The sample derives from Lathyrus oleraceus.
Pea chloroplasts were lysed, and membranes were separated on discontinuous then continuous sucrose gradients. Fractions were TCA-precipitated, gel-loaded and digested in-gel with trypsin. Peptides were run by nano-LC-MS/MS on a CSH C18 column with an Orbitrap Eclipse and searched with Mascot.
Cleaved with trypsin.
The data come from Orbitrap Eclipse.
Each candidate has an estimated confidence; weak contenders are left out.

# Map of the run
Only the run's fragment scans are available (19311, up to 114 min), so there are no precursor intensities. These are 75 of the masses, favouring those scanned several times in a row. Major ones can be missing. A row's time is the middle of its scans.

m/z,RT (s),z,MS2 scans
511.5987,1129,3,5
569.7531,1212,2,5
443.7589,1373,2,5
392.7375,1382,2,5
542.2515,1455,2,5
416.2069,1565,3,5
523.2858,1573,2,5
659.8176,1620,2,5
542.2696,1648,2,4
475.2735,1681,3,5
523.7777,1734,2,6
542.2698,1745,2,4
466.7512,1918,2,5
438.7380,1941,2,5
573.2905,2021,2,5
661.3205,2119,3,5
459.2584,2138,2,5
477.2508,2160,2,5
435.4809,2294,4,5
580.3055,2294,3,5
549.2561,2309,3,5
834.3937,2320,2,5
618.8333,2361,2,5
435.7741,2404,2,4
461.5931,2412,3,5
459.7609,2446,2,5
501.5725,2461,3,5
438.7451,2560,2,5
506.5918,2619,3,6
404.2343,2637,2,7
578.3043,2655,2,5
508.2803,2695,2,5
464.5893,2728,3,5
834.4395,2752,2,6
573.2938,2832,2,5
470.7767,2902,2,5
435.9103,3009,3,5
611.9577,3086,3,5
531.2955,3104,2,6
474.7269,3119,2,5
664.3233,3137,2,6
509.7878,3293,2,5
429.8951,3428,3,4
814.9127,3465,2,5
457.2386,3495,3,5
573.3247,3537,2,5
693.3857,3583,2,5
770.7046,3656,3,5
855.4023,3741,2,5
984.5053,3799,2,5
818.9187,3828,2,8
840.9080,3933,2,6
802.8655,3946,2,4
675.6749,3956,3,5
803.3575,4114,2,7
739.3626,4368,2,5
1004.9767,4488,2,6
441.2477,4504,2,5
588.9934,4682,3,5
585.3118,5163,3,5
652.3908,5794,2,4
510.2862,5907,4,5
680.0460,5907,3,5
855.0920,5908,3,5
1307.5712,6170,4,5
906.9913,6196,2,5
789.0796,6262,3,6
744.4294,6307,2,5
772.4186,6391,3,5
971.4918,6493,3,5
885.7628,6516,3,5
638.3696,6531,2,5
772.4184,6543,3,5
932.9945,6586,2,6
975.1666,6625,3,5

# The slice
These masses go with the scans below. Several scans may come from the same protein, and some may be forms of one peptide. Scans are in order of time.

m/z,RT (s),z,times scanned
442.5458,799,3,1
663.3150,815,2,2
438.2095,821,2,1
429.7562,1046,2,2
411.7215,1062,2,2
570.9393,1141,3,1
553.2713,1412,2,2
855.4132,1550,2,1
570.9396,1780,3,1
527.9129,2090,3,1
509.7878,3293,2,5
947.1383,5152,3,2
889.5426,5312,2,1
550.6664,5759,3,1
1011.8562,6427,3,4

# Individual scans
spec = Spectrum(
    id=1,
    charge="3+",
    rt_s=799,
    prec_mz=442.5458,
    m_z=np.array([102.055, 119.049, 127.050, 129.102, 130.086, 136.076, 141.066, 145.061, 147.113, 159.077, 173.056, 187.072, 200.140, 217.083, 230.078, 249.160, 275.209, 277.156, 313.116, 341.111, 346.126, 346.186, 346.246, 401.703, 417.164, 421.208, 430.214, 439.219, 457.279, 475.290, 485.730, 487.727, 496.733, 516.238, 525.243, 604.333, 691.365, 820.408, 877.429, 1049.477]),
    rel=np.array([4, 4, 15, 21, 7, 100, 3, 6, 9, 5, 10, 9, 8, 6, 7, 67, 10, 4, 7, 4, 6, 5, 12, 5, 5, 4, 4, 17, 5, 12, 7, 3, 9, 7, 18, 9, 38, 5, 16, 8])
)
Assignment: YIGDGESEEAKK, very high
Source protein: Fructose-bisphosphate aldolase 2, chloroplastic (Q01517)
Peak labels: 102.055 [imm E] | 129.102 [y1-H2O] | 130.086 [y1-NH3] | 136.076 [imm Y] | 145.061 [int. GD-CO] | 147.113 [y1] | 159.077 [int. GE-CO] | 173.056 [int. GD] | 187.072 [int. GE] | 200.140 [int. AK] | 217.083 [int. ES] | 230.078 [int. GDG] | 249.160 [a2] | 275.209 [y2] | 277.156 [b2] | 346.126 [int. ESE] | 346.186 [y6++] | 346.246 [y3] | 401.703 [y7-H2O++] | 417.164 [int. SEEA] | 430.214 [y8-H2O++] | 439.219 [y8++] | 457.279 [y4-H2O] | 475.290 [y4] | 487.727 [y9-H2O++] | 496.733 [y9++] | 516.238 [y10-H2O++] | 525.243 [y10++] | 604.333 [y5] | 691.365 [y6] | 820.408 [y7] | 877.429 [y8] | 1049.477 [y10]

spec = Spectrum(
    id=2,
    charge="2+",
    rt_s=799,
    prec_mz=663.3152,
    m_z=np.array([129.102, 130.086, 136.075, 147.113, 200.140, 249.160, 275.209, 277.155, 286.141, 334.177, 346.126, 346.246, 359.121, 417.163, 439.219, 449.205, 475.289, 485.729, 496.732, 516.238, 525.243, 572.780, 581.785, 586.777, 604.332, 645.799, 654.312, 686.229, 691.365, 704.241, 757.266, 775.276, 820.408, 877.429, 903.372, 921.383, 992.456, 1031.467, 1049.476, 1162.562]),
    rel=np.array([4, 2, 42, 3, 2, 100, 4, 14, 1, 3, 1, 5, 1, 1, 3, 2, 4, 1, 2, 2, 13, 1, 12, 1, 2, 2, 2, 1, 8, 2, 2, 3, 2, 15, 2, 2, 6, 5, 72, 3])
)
The same neutral mass as scan 1, at another charge and at about the same time. The peaks in common include that scan's y5, y6, y7, y8, y8++, y9++, y10 and y10++.
Assignment: YIGDGESEEAKK, very high
Source protein: Fructose-bisphosphate aldolase 2, chloroplastic (Q01517)
Peak labels: 129.102 [y1-H2O] | 130.086 [y1-NH3] | 136.075 [imm Y] | 147.113 [y1] | 200.140 [int. AK] | 249.160 [a2] | 275.209 [y2] | 277.155 [b2] | 286.141 [int. IGD] | 334.177 [b3] | 346.126 [int. ESE] | 346.246 [y3] | 359.121 [int. GDGE] | 417.163 [int. SEEA] | 439.219 [y8++] | 449.205 [b4] | 475.289 [y4] | 496.732 [y9++] | 516.238 [y10-H2O++] | 525.243 [y10++] | 572.780 [y11-H2O++] | 581.785 [y11++] | 604.332 [y5] | 654.312 [prec-H2O++] | 691.365 [y6] | 820.408 [y7] | 877.429 [y8] | 992.456 [y9] | 1031.467 [y10-H2O] | 1049.476 [y10] | 1162.562 [y11]

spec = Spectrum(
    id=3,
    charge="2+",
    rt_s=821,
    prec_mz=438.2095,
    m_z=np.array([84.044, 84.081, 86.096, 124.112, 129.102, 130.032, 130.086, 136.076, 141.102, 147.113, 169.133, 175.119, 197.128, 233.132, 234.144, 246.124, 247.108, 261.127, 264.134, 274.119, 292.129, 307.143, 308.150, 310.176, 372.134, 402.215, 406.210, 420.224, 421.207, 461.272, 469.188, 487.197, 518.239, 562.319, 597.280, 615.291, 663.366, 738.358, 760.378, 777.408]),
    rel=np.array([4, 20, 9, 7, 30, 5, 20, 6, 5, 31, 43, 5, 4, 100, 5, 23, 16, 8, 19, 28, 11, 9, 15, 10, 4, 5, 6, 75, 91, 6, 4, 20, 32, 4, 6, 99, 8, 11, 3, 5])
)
Assignment: M[+15.9949]LPPNC[+57.0215]K, very high
Source protein: Lipoyl-binding domain-containing protein (KIW84_053832, A0A9D5ADS7)
Peak labels: 84.081 [imm K-NH3] | 86.096 [imm L/I] | 129.102 [y1-H2O] | 130.086 [y1-NH3] | 147.113 [y1] | 197.128 [b2-CH4SO] | 233.132 [a2] | 261.127 [b2] | 307.143 [y2] | 308.150 [y5++] | 372.134 [int. PNC[+57.0215]] | 406.210 [prec-CH4SO++] | 469.188 [int. PPNC[+57.0215]] | 518.239 [y4] | 615.291 [y5]

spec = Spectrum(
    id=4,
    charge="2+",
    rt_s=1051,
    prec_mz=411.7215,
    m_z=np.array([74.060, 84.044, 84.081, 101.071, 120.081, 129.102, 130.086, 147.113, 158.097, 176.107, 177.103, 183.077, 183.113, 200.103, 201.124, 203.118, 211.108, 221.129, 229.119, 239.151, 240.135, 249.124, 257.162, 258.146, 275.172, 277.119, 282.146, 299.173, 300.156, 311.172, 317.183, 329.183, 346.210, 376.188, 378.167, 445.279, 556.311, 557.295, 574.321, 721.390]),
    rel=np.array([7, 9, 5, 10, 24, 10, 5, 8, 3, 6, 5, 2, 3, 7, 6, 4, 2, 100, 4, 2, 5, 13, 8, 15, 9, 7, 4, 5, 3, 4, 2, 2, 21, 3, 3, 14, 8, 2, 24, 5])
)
Assignment: TFEVAQK, very high
Source protein: Fructose-bisphosphate aldolase 2, chloroplastic (Q01517)
Peak labels: 74.060 [a1] | 84.044 [imm E-H2O] | 84.081 [imm K-NH3] | 101.071 [imm Q] | 120.081 [imm F] | 129.102 [y1-H2O] | 130.086 [y1-NH3] | 147.113 [y1] | 200.103 [int. AQ] | 201.124 [int. EV-CO] | 211.108 [int. EV-H2O] | 221.129 [a2] | 229.119 [int. EV] | 249.124 [b2] | 257.162 [y2-H2O] | 258.146 [y2-NH3] | 275.172 [y2] | 277.119 [int. FE] | 282.146 [int. EVA-H2O] | 299.173 [int. VAQ] | 300.156 [int. EVA] | 329.183 [y3-NH3] | 346.210 [y3] | 376.188 [int. FEV] | 378.167 [b3] | 445.279 [y4] | 556.311 [y5-H2O] | 557.295 [y5-NH3] | 574.321 [y5] | 721.390 [y6]

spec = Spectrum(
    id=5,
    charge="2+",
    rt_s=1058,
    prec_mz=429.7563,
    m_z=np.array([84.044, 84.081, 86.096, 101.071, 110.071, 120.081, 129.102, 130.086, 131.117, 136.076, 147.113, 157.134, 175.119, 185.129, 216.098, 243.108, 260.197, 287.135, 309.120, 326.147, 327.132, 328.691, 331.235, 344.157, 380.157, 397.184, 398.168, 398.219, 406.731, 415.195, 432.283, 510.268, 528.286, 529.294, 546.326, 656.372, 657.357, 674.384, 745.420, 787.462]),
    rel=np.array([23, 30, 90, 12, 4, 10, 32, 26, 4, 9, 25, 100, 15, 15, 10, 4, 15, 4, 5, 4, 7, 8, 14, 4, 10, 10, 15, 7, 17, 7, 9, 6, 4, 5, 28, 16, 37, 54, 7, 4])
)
Assignment: ALQNTALK, very high
Source protein: Fructose-bisphosphate aldolase 2, chloroplastic (Q01517)
Peak labels: 84.044 [imm Q-NH3] | 84.081 [imm K-NH3] | 86.096 [imm L/I] | 101.071 [imm Q] | 129.102 [y1-H2O] | 130.086 [y1-NH3] | 147.113 [y1] | 157.134 [a2] | 185.129 [b2] | 216.098 [int. NT] | 243.108 [int. QN] | 260.197 [y2] | 287.135 [int. NTA] | 326.147 [int. QNT-H2O] | 328.691 [y6-H2O++] | 331.235 [y3] | 344.157 [int. QNT] | 415.195 [int. QNTA] | 432.283 [y4] | 510.268 [b5-H2O] | 529.294 [y5-NH3] | 546.326 [y5] | 656.372 [y6-H2O] | 657.357 [y6-NH3] | 674.384 [y6] | 787.462 [y7]

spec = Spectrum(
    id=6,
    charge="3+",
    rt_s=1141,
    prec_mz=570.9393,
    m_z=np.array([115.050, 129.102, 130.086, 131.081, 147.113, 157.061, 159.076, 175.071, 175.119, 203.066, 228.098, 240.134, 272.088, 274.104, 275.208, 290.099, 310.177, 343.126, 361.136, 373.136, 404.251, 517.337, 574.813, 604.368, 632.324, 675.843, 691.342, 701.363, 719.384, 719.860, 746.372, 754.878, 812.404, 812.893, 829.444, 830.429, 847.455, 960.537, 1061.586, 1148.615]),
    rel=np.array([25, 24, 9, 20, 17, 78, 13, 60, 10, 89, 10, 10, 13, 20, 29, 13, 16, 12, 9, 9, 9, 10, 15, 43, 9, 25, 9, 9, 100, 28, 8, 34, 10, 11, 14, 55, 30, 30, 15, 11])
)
Assignment: SDASSDSTLQN[+0.9840]SLEKK, very high
Source protein: Lipoyl-binding domain-containing protein (KIW84_053832, A0A9D5ADS7)
Peak labels: 129.102 [y1-H2O] | 130.086 [y1-NH3] | 131.081 [int. AS-CO] | 147.113 [y1] | 159.076 [int. AS] | 175.071 [a2] | 203.066 [b2] | 272.088 [int. SSD-H2O] | 274.104 [b3] | 275.208 [y2] | 290.099 [int. SSD] | 343.126 [b4-H2O] | 361.136 [b4] | 404.251 [y3] | 517.337 [y4] | 574.813 [y10++] | 604.368 [y5] | 632.324 [y11++] | 675.843 [y12++] | 754.878 [y14++] | 829.444 [y7-H2O] | 830.429 [y7-NH3] | 847.455 [y7] | 960.537 [y8] | 1061.586 [y9] | 1148.615 [y10]

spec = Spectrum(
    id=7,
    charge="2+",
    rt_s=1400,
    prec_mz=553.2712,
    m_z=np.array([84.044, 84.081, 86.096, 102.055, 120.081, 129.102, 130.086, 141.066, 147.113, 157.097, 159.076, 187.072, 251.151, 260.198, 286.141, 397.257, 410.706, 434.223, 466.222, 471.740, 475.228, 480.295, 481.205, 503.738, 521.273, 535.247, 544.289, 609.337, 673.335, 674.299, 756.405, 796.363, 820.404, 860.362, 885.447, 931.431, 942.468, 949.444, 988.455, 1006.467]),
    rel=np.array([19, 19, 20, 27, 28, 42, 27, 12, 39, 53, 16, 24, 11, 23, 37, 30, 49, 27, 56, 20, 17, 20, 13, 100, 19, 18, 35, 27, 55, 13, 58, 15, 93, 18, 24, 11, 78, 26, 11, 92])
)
Assignment: VGEFEM[+15.9949]HLK, very high
Source protein: Lipoyl-binding domain-containing protein (KIW84_053832, A0A9D5ADS7)
Peak labels: 84.044 [imm E-H2O] | 84.081 [imm K-NH3] | 86.096 [imm L/I] | 102.055 [imm E] | 120.081 [imm F] | 129.102 [a2] | 130.086 [y1-NH3] | 147.113 [y1] | 157.097 [b2] | 159.076 [int. GE-CO] | 187.072 [int. GE] | 251.151 [int. HL] | 260.198 [y2] | 286.141 [b3] | 397.257 [y3] | 410.706 [y6++] | 466.222 [y7-H2O++] | 471.740 [y8-CH4SO++] | 475.228 [y7++] | 480.295 [y4-CH4SO] | 503.738 [y8++] | 521.273 [prec-CH4SO++] | 544.289 [y4] | 609.337 [y5-CH4SO] | 673.335 [y5] | 756.405 [y6-CH4SO] | 820.404 [y6] | 885.447 [y7-CH4SO] | 931.431 [y7-H2O] | 942.468 [y8-CH4SO] | 949.444 [y7] | 988.455 [y8-H2O] | 1006.467 [y8]

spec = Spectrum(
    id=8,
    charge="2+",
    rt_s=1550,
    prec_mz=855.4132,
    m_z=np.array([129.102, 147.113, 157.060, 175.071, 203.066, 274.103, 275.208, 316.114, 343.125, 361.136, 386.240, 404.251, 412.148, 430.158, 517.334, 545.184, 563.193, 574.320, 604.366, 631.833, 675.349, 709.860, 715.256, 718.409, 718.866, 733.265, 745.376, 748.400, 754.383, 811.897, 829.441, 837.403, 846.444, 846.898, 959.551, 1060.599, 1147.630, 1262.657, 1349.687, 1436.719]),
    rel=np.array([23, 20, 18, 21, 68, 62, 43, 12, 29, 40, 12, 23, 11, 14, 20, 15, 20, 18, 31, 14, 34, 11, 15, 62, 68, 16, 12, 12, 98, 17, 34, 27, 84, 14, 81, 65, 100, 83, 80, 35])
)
Compared with scan 6, this peptide measures about 0.98 Da lighter. Recurring here: that scan's b2, b3, b4, y1, y2, y3, y4 and y5. Moved by the same mass, divided by the ion's charge: scan 6's y8 to 959.551, y9 to 1060.599, y10 to 1147.630, y10++ to 574.320, y11++ to 631.833.
Assignment: SDASSDSTLQNSLEKK, very high
Source protein: Lipoyl-binding domain-containing protein (KIW84_053832, A0A9D5ADS7)
Peak labels: 129.102 [y1-H2O] | 147.113 [y1] | 175.071 [a2] | 203.066 [b2] | 274.103 [b3] | 275.208 [y2] | 343.125 [b4-H2O] | 361.136 [b4] | 386.240 [y3-H2O] | 404.251 [y3] | 430.158 [b5-H2O] | 517.334 [y4] | 545.184 [b6-H2O] | 563.193 [b6] | 574.320 [y10++] | 604.366 [y5] | 631.833 [y11++] | 675.349 [y12++] | 709.860 [y13-H2O++] | 718.409 [y6] | 718.866 [y13++] | 733.265 [b8-H2O] | 745.376 [y14-H2O++] | 754.383 [y14++] | 811.897 [y15++] | 829.441 [y7-NH3] | 846.898 [prec-NH3++] | 959.551 [y8] | 1060.599 [y9] | 1147.630 [y10] | 1262.657 [y11] | 1349.687 [y12] | 1436.719 [y13]

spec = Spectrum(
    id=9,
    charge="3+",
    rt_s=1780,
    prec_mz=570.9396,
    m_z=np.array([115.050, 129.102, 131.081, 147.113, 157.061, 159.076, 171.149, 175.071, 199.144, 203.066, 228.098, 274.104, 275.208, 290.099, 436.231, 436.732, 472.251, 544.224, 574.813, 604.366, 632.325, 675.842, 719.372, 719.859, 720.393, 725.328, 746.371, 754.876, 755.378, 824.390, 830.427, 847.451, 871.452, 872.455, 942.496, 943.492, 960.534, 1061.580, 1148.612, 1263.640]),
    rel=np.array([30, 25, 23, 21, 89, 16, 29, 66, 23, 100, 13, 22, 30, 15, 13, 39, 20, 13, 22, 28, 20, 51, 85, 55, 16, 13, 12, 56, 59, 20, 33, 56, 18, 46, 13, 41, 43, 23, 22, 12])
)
The same precursor as scan 6, but 11 min later. The peaks in common include scan 6's y7, y8, y9, y10, y10++, y11++, y12++ and y14++.
Assignment: SDASSDSTLQN[+0.9840]SLEKK, high; else SDASSDSTLQ[+0.9840]NSLEKK, very low
Source protein: Lipoyl-binding domain-containing protein (KIW84_053832, A0A9D5ADS7)
Peak labels (first sequence): 129.102 [y1-H2O] | 131.081 [int. AS-CO] | 147.113 [y1] | 159.076 [int. AS] | 175.071 [a2] | 203.066 [b2] | 274.104 [b3] | 275.208 [y2] | 290.099 [int. SSD] | 574.813 [y10++] | 604.366 [y5] | 632.325 [y11++] | 675.842 [y12++] | 754.876 [y14++] | 755.378 [y14++ isotope] | 830.427 [y7-NH3] | 847.451 [y7] | 960.534 [y8] | 1061.580 [y9] | 1148.612 [y10] | 1263.640 [y11]

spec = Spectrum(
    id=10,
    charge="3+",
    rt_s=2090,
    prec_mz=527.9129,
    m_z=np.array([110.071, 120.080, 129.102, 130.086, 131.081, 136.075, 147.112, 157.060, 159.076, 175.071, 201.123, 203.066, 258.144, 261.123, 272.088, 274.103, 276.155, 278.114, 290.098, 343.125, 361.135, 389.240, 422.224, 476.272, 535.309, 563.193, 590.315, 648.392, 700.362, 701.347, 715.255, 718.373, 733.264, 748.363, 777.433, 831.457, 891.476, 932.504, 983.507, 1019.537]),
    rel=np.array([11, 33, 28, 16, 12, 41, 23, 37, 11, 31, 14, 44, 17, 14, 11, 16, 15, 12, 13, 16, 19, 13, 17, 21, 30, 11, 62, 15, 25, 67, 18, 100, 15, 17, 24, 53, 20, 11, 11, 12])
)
Relative to scan 8, this peptide measures about 128.09 Da lighter. Recurring here: scan 8's b2, b3, b4, b6 and y1. Moved by the same mass: that scan's y3 to 276.155 (y2 here), y4 to 389.240 (y3 here), y5 to 476.272 (y4 here), y6 to 590.315 (y5 here), y8 to 831.457 (y7 here).
Assignment: SDASSDSTLQNSLEK, very high
Source protein: Lipoyl-binding domain-containing protein (KIW84_053832, A0A9D5ADS7)
Peak labels: 129.102 [y1-H2O] | 130.086 [y1-NH3] | 131.081 [int. AS-CO] | 147.112 [y1] | 159.076 [int. AS] | 175.071 [a2] | 201.123 [int. SL] | 203.066 [b2] | 258.144 [y2-H2O] | 272.088 [int. SSD-H2O] | 274.103 [b3] | 276.155 [y2] | 290.098 [int. SSD] | 343.125 [b4-H2O] | 361.135 [b4] | 389.240 [y3] | 476.272 [y4] | 563.193 [b6] | 590.315 [y5] | 700.362 [y6-H2O] | 701.347 [y6-NH3] | 718.373 [y6] | 733.264 [b8-H2O] | 831.457 [y7] | 932.504 [y8] | 1019.537 [y9]

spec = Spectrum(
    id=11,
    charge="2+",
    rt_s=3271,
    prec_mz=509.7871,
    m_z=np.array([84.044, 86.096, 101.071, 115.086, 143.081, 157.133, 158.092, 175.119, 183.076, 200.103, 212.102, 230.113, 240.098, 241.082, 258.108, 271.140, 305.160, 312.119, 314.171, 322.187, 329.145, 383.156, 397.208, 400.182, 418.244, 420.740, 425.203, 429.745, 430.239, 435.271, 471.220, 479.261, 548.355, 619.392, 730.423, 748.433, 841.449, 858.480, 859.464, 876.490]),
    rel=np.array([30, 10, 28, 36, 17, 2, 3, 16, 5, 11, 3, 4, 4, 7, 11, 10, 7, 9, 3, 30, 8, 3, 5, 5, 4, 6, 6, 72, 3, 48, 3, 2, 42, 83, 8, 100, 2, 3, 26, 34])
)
Assignment: AAQEALLFR, very high
Source protein: Fructose-bisphosphate aldolase 2, chloroplastic (Q01517)
Peak labels: 84.044 [imm E-H2O] | 86.096 [imm L/I] | 101.071 [imm Q] | 115.086 [a2] | 143.081 [b2] | 158.092 [y1-NH3] | 175.119 [y1] | 200.103 [int. AQ] | 230.113 [int. QE-CO] | 240.098 [int. QE-H2O] | 258.108 [int. QE] | 271.140 [b3] | 305.160 [y2-NH3] | 314.171 [int. EAL] | 322.187 [y2] | 329.145 [int. AQE] | 383.156 [b4-NH3] | 400.182 [b4] | 418.244 [y3-NH3] | 429.745 [y7-H2O++] | 430.239 [y7-NH3++] | 435.271 [y3] | 471.220 [b5] | 548.355 [y4] | 619.392 [y5] | 730.423 [y6-H2O] | 748.433 [y6] | 858.480 [y7-H2O] | 859.464 [y7-NH3] | 876.490 [y7]

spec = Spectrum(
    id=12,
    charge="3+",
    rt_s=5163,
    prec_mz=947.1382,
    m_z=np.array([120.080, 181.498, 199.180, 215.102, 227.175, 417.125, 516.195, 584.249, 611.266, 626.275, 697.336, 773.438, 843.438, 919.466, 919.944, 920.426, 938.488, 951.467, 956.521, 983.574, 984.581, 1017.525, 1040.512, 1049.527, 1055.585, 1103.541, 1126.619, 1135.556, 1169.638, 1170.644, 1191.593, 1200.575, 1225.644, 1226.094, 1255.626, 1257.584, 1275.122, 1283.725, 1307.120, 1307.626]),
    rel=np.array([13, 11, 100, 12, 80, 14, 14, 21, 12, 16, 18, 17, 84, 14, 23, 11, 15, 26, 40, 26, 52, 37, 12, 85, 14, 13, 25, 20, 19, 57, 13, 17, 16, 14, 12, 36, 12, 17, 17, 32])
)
Assignment: LLVDEGDPVGYGDHM[+15.9949]VAVLPSFHDIK, high
Source protein: Lipoyl-binding domain-containing protein (KIW84_053832, A0A9D5ADS7)
Peak labels: 120.080 [imm F] | 199.180 [a2] | 215.102 [int. VD] | 227.175 [b2] | 417.125 [int. DEGD] | 584.249 [int. PSFHD] | 697.336 [int. PSFHDI] | 843.438 [y7] | 919.466 [y17-CH4SO++] | 938.488 [b9] | 951.467 [y17++] | 956.521 [y8] | 1017.525 [y19-CH4SO++] | 1040.512 [y19-H2O++] | 1049.527 [y19++] | 1055.585 [y9] | 1126.619 [y10] | 1135.556 [y21++] | 1257.584 [y23++] | 1275.122 [y24-CH4SO++] | 1307.120 [y24++] | 1307.626 [y24++ isotope]

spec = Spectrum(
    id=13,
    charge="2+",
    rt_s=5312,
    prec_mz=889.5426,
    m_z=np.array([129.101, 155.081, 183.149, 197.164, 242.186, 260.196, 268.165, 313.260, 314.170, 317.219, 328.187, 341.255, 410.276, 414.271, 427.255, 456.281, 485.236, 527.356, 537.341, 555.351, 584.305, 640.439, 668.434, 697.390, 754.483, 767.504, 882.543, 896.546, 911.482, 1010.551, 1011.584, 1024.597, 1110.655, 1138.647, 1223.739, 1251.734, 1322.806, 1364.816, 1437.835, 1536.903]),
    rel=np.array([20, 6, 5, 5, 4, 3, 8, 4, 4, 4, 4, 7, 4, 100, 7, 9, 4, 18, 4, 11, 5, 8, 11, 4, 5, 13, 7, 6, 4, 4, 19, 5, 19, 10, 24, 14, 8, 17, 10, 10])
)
Assignment: KIVDVLVEQNIIPGIK, very high
Source protein: Fructose-bisphosphate aldolase 2, chloroplastic (Q01517)
Peak labels: 129.101 [y1-H2O] | 155.081 [int. PG] | 242.186 [b2] | 260.196 [y2] | 268.165 [int. IPG] | 313.260 [a3] | 314.170 [int. VDV] | 317.219 [y3] | 328.187 [int. IVD] | 341.255 [b3] | 414.271 [y4] | 427.255 [int. IVDV] | 456.281 [b4] | 485.236 [int. EQNI] | 527.356 [y5] | 537.341 [b5-H2O] | 555.351 [b5] | 640.439 [y6] | 668.434 [b6] | 754.483 [y7] | 767.504 [b7] | 882.543 [y8] | 896.546 [b8] | 1011.584 [y9] | 1024.597 [b9] | 1110.655 [y10] | 1138.647 [b10] | 1223.739 [y11] | 1251.734 [b11] | 1322.806 [y12] | 1364.816 [b12] | 1437.835 [y13] | 1536.903 [y14]

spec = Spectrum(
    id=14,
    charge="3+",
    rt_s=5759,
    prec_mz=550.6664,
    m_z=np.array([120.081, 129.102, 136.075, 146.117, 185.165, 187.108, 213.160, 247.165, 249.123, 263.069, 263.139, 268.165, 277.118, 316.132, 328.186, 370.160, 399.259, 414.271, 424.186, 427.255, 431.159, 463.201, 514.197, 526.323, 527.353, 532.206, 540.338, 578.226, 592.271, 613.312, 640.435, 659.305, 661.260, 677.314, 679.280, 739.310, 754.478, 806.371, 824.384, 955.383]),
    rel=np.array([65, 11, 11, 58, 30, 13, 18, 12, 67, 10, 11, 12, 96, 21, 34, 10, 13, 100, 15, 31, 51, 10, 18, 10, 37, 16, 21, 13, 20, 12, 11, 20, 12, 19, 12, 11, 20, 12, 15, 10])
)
Relative to scan 13, this peptide measures about 128.09 Da lighter. Shared peaks include scan 13's y4, y5, y6 and y7. Moved by the same mass: that scan's b3 to 213.160 (b2 here), b4 to 328.186 (b3 here), b5 to 427.255 (b4 here), b6 to 540.338 (b5 here).
Assignment: IVDVLVEQNIIPGIK, very high
Source protein: Fructose-bisphosphate aldolase 2, chloroplastic (Q01517)
Peak labels: 129.102 [y1-H2O] | 185.165 [a2] | 213.160 [b2] | 268.165 [int. IPG] | 328.186 [b3] | 399.259 [a4] | 414.271 [y4] | 427.255 [b4] | 527.353 [y5] | 540.338 [b5] | 640.435 [y6] | 754.478 [y7]

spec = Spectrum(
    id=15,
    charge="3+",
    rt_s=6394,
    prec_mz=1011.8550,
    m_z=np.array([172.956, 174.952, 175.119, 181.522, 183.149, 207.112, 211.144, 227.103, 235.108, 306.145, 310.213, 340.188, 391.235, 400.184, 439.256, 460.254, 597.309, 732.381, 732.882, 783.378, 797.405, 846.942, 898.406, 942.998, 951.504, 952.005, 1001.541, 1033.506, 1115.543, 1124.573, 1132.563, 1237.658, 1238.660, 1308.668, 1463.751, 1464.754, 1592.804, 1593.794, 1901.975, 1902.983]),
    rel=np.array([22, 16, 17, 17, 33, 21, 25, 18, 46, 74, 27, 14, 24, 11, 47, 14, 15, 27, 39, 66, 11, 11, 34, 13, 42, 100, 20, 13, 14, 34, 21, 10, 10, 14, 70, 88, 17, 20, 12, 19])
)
Assignment: YAAISQDNGLVPIVEPEILLDGEHGIDR, high
Source protein: Fructose-bisphosphate aldolase 2, chloroplastic (Q01517)
Peak labels: 175.119 [y1] | 183.149 [int. PI-CO] | 207.112 [a2] | 211.144 [int. PI] | 227.103 [int. EP] | 235.108 [b2] | 306.145 [b3] | 310.213 [int. LVP] | 340.188 [int. PEI] | 400.184 [int. DNGL] | 439.256 [int. PIVE] | 460.254 [y4] | 597.309 [y5] | 732.381 [y13++] | 732.882 [y13++ isotope] | 783.378 [y7] | 898.406 [y8] | 942.998 [y17-NH3++] | 951.504 [y17++] | 1033.506 [b10] | 1115.543 [b11-NH3] | 1124.573 [y10] | 1132.563 [b11] | 1237.658 [y11] | 1238.660 [y11 isotope] | 1463.751 [y13] | 1464.754 [y13 isotope] | 1592.804 [y14] | 1593.794 [y14 isotope]

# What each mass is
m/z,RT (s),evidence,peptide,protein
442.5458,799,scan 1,YIGDGESEEAKK,"Fructose-bisphosphate aldolase 2, chloroplastic (Q01517)"
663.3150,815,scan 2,YIGDGESEEAKK,"Fructose-bisphosphate aldolase 2, chloroplastic (Q01517)"
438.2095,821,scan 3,M[+15.9949]LPPNC[+57.0215]K,Lipoyl-binding domain-containing protein (A0A9D5ADS7)
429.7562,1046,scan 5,ALQNTALK,"Fructose-bisphosphate aldolase 2, chloroplastic (Q01517)"
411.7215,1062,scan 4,TFEVAQK,"Fructose-bisphosphate aldolase 2, chloroplastic (Q01517)"
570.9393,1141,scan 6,SDASSDSTLQN[+0.9840]SLEKK,Lipoyl-binding domain-containing protein (A0A9D5ADS7)
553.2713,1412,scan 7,VGEFEM[+15.9949]HLK,Lipoyl-binding domain-containing protein (A0A9D5ADS7)
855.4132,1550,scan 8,SDASSDSTLQNSLEKK,Lipoyl-binding domain-containing protein (A0A9D5ADS7)
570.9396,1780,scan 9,SDASSDSTLQN[+0.9840]SLEKK (site uncertain),Lipoyl-binding domain-containing protein (A0A9D5ADS7)
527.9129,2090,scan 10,SDASSDSTLQNSLEK,Lipoyl-binding domain-containing protein (A0A9D5ADS7)
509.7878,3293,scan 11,AAQEALLFR,"Fructose-bisphosphate aldolase 2, chloroplastic (Q01517)"
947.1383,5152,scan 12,LLVDEGDPVGYGDHM[+15.9949]VAVLPSFHDIK,Lipoyl-binding domain-containing protein (A0A9D5ADS7)
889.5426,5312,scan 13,KIVDVLVEQNIIPGIK,"Fructose-bisphosphate aldolase 2, chloroplastic (Q01517)"
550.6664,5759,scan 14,IVDVLVEQNIIPGIK,"Fructose-bisphosphate aldolase 2, chloroplastic (Q01517)"
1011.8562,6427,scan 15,YAAISQDNGLVPIVEPEILLDGEHGIDR,"Fructose-bisphosphate aldolase 2, chloroplastic (Q01517)"

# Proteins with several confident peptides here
- Scans 1, 2, 4, 5, 11, 13, 14 and 15: 7 peptides of Fructose-bisphosphate aldolase 2, chloroplastic (Q01517). These scans cover residues 83-98, 163-197, 292-299, 310-318 and 330-341 of its 349 residues.
- Scans 3, 6, 7, 8, 9, 10 and 12: 5 peptides of Lipoyl-binding domain-containing protein (KIW84_053832, A0A9D5ADS7). These scans cover residues 89-104, 135-143, 235-241 and 275-300 of its 300 residues.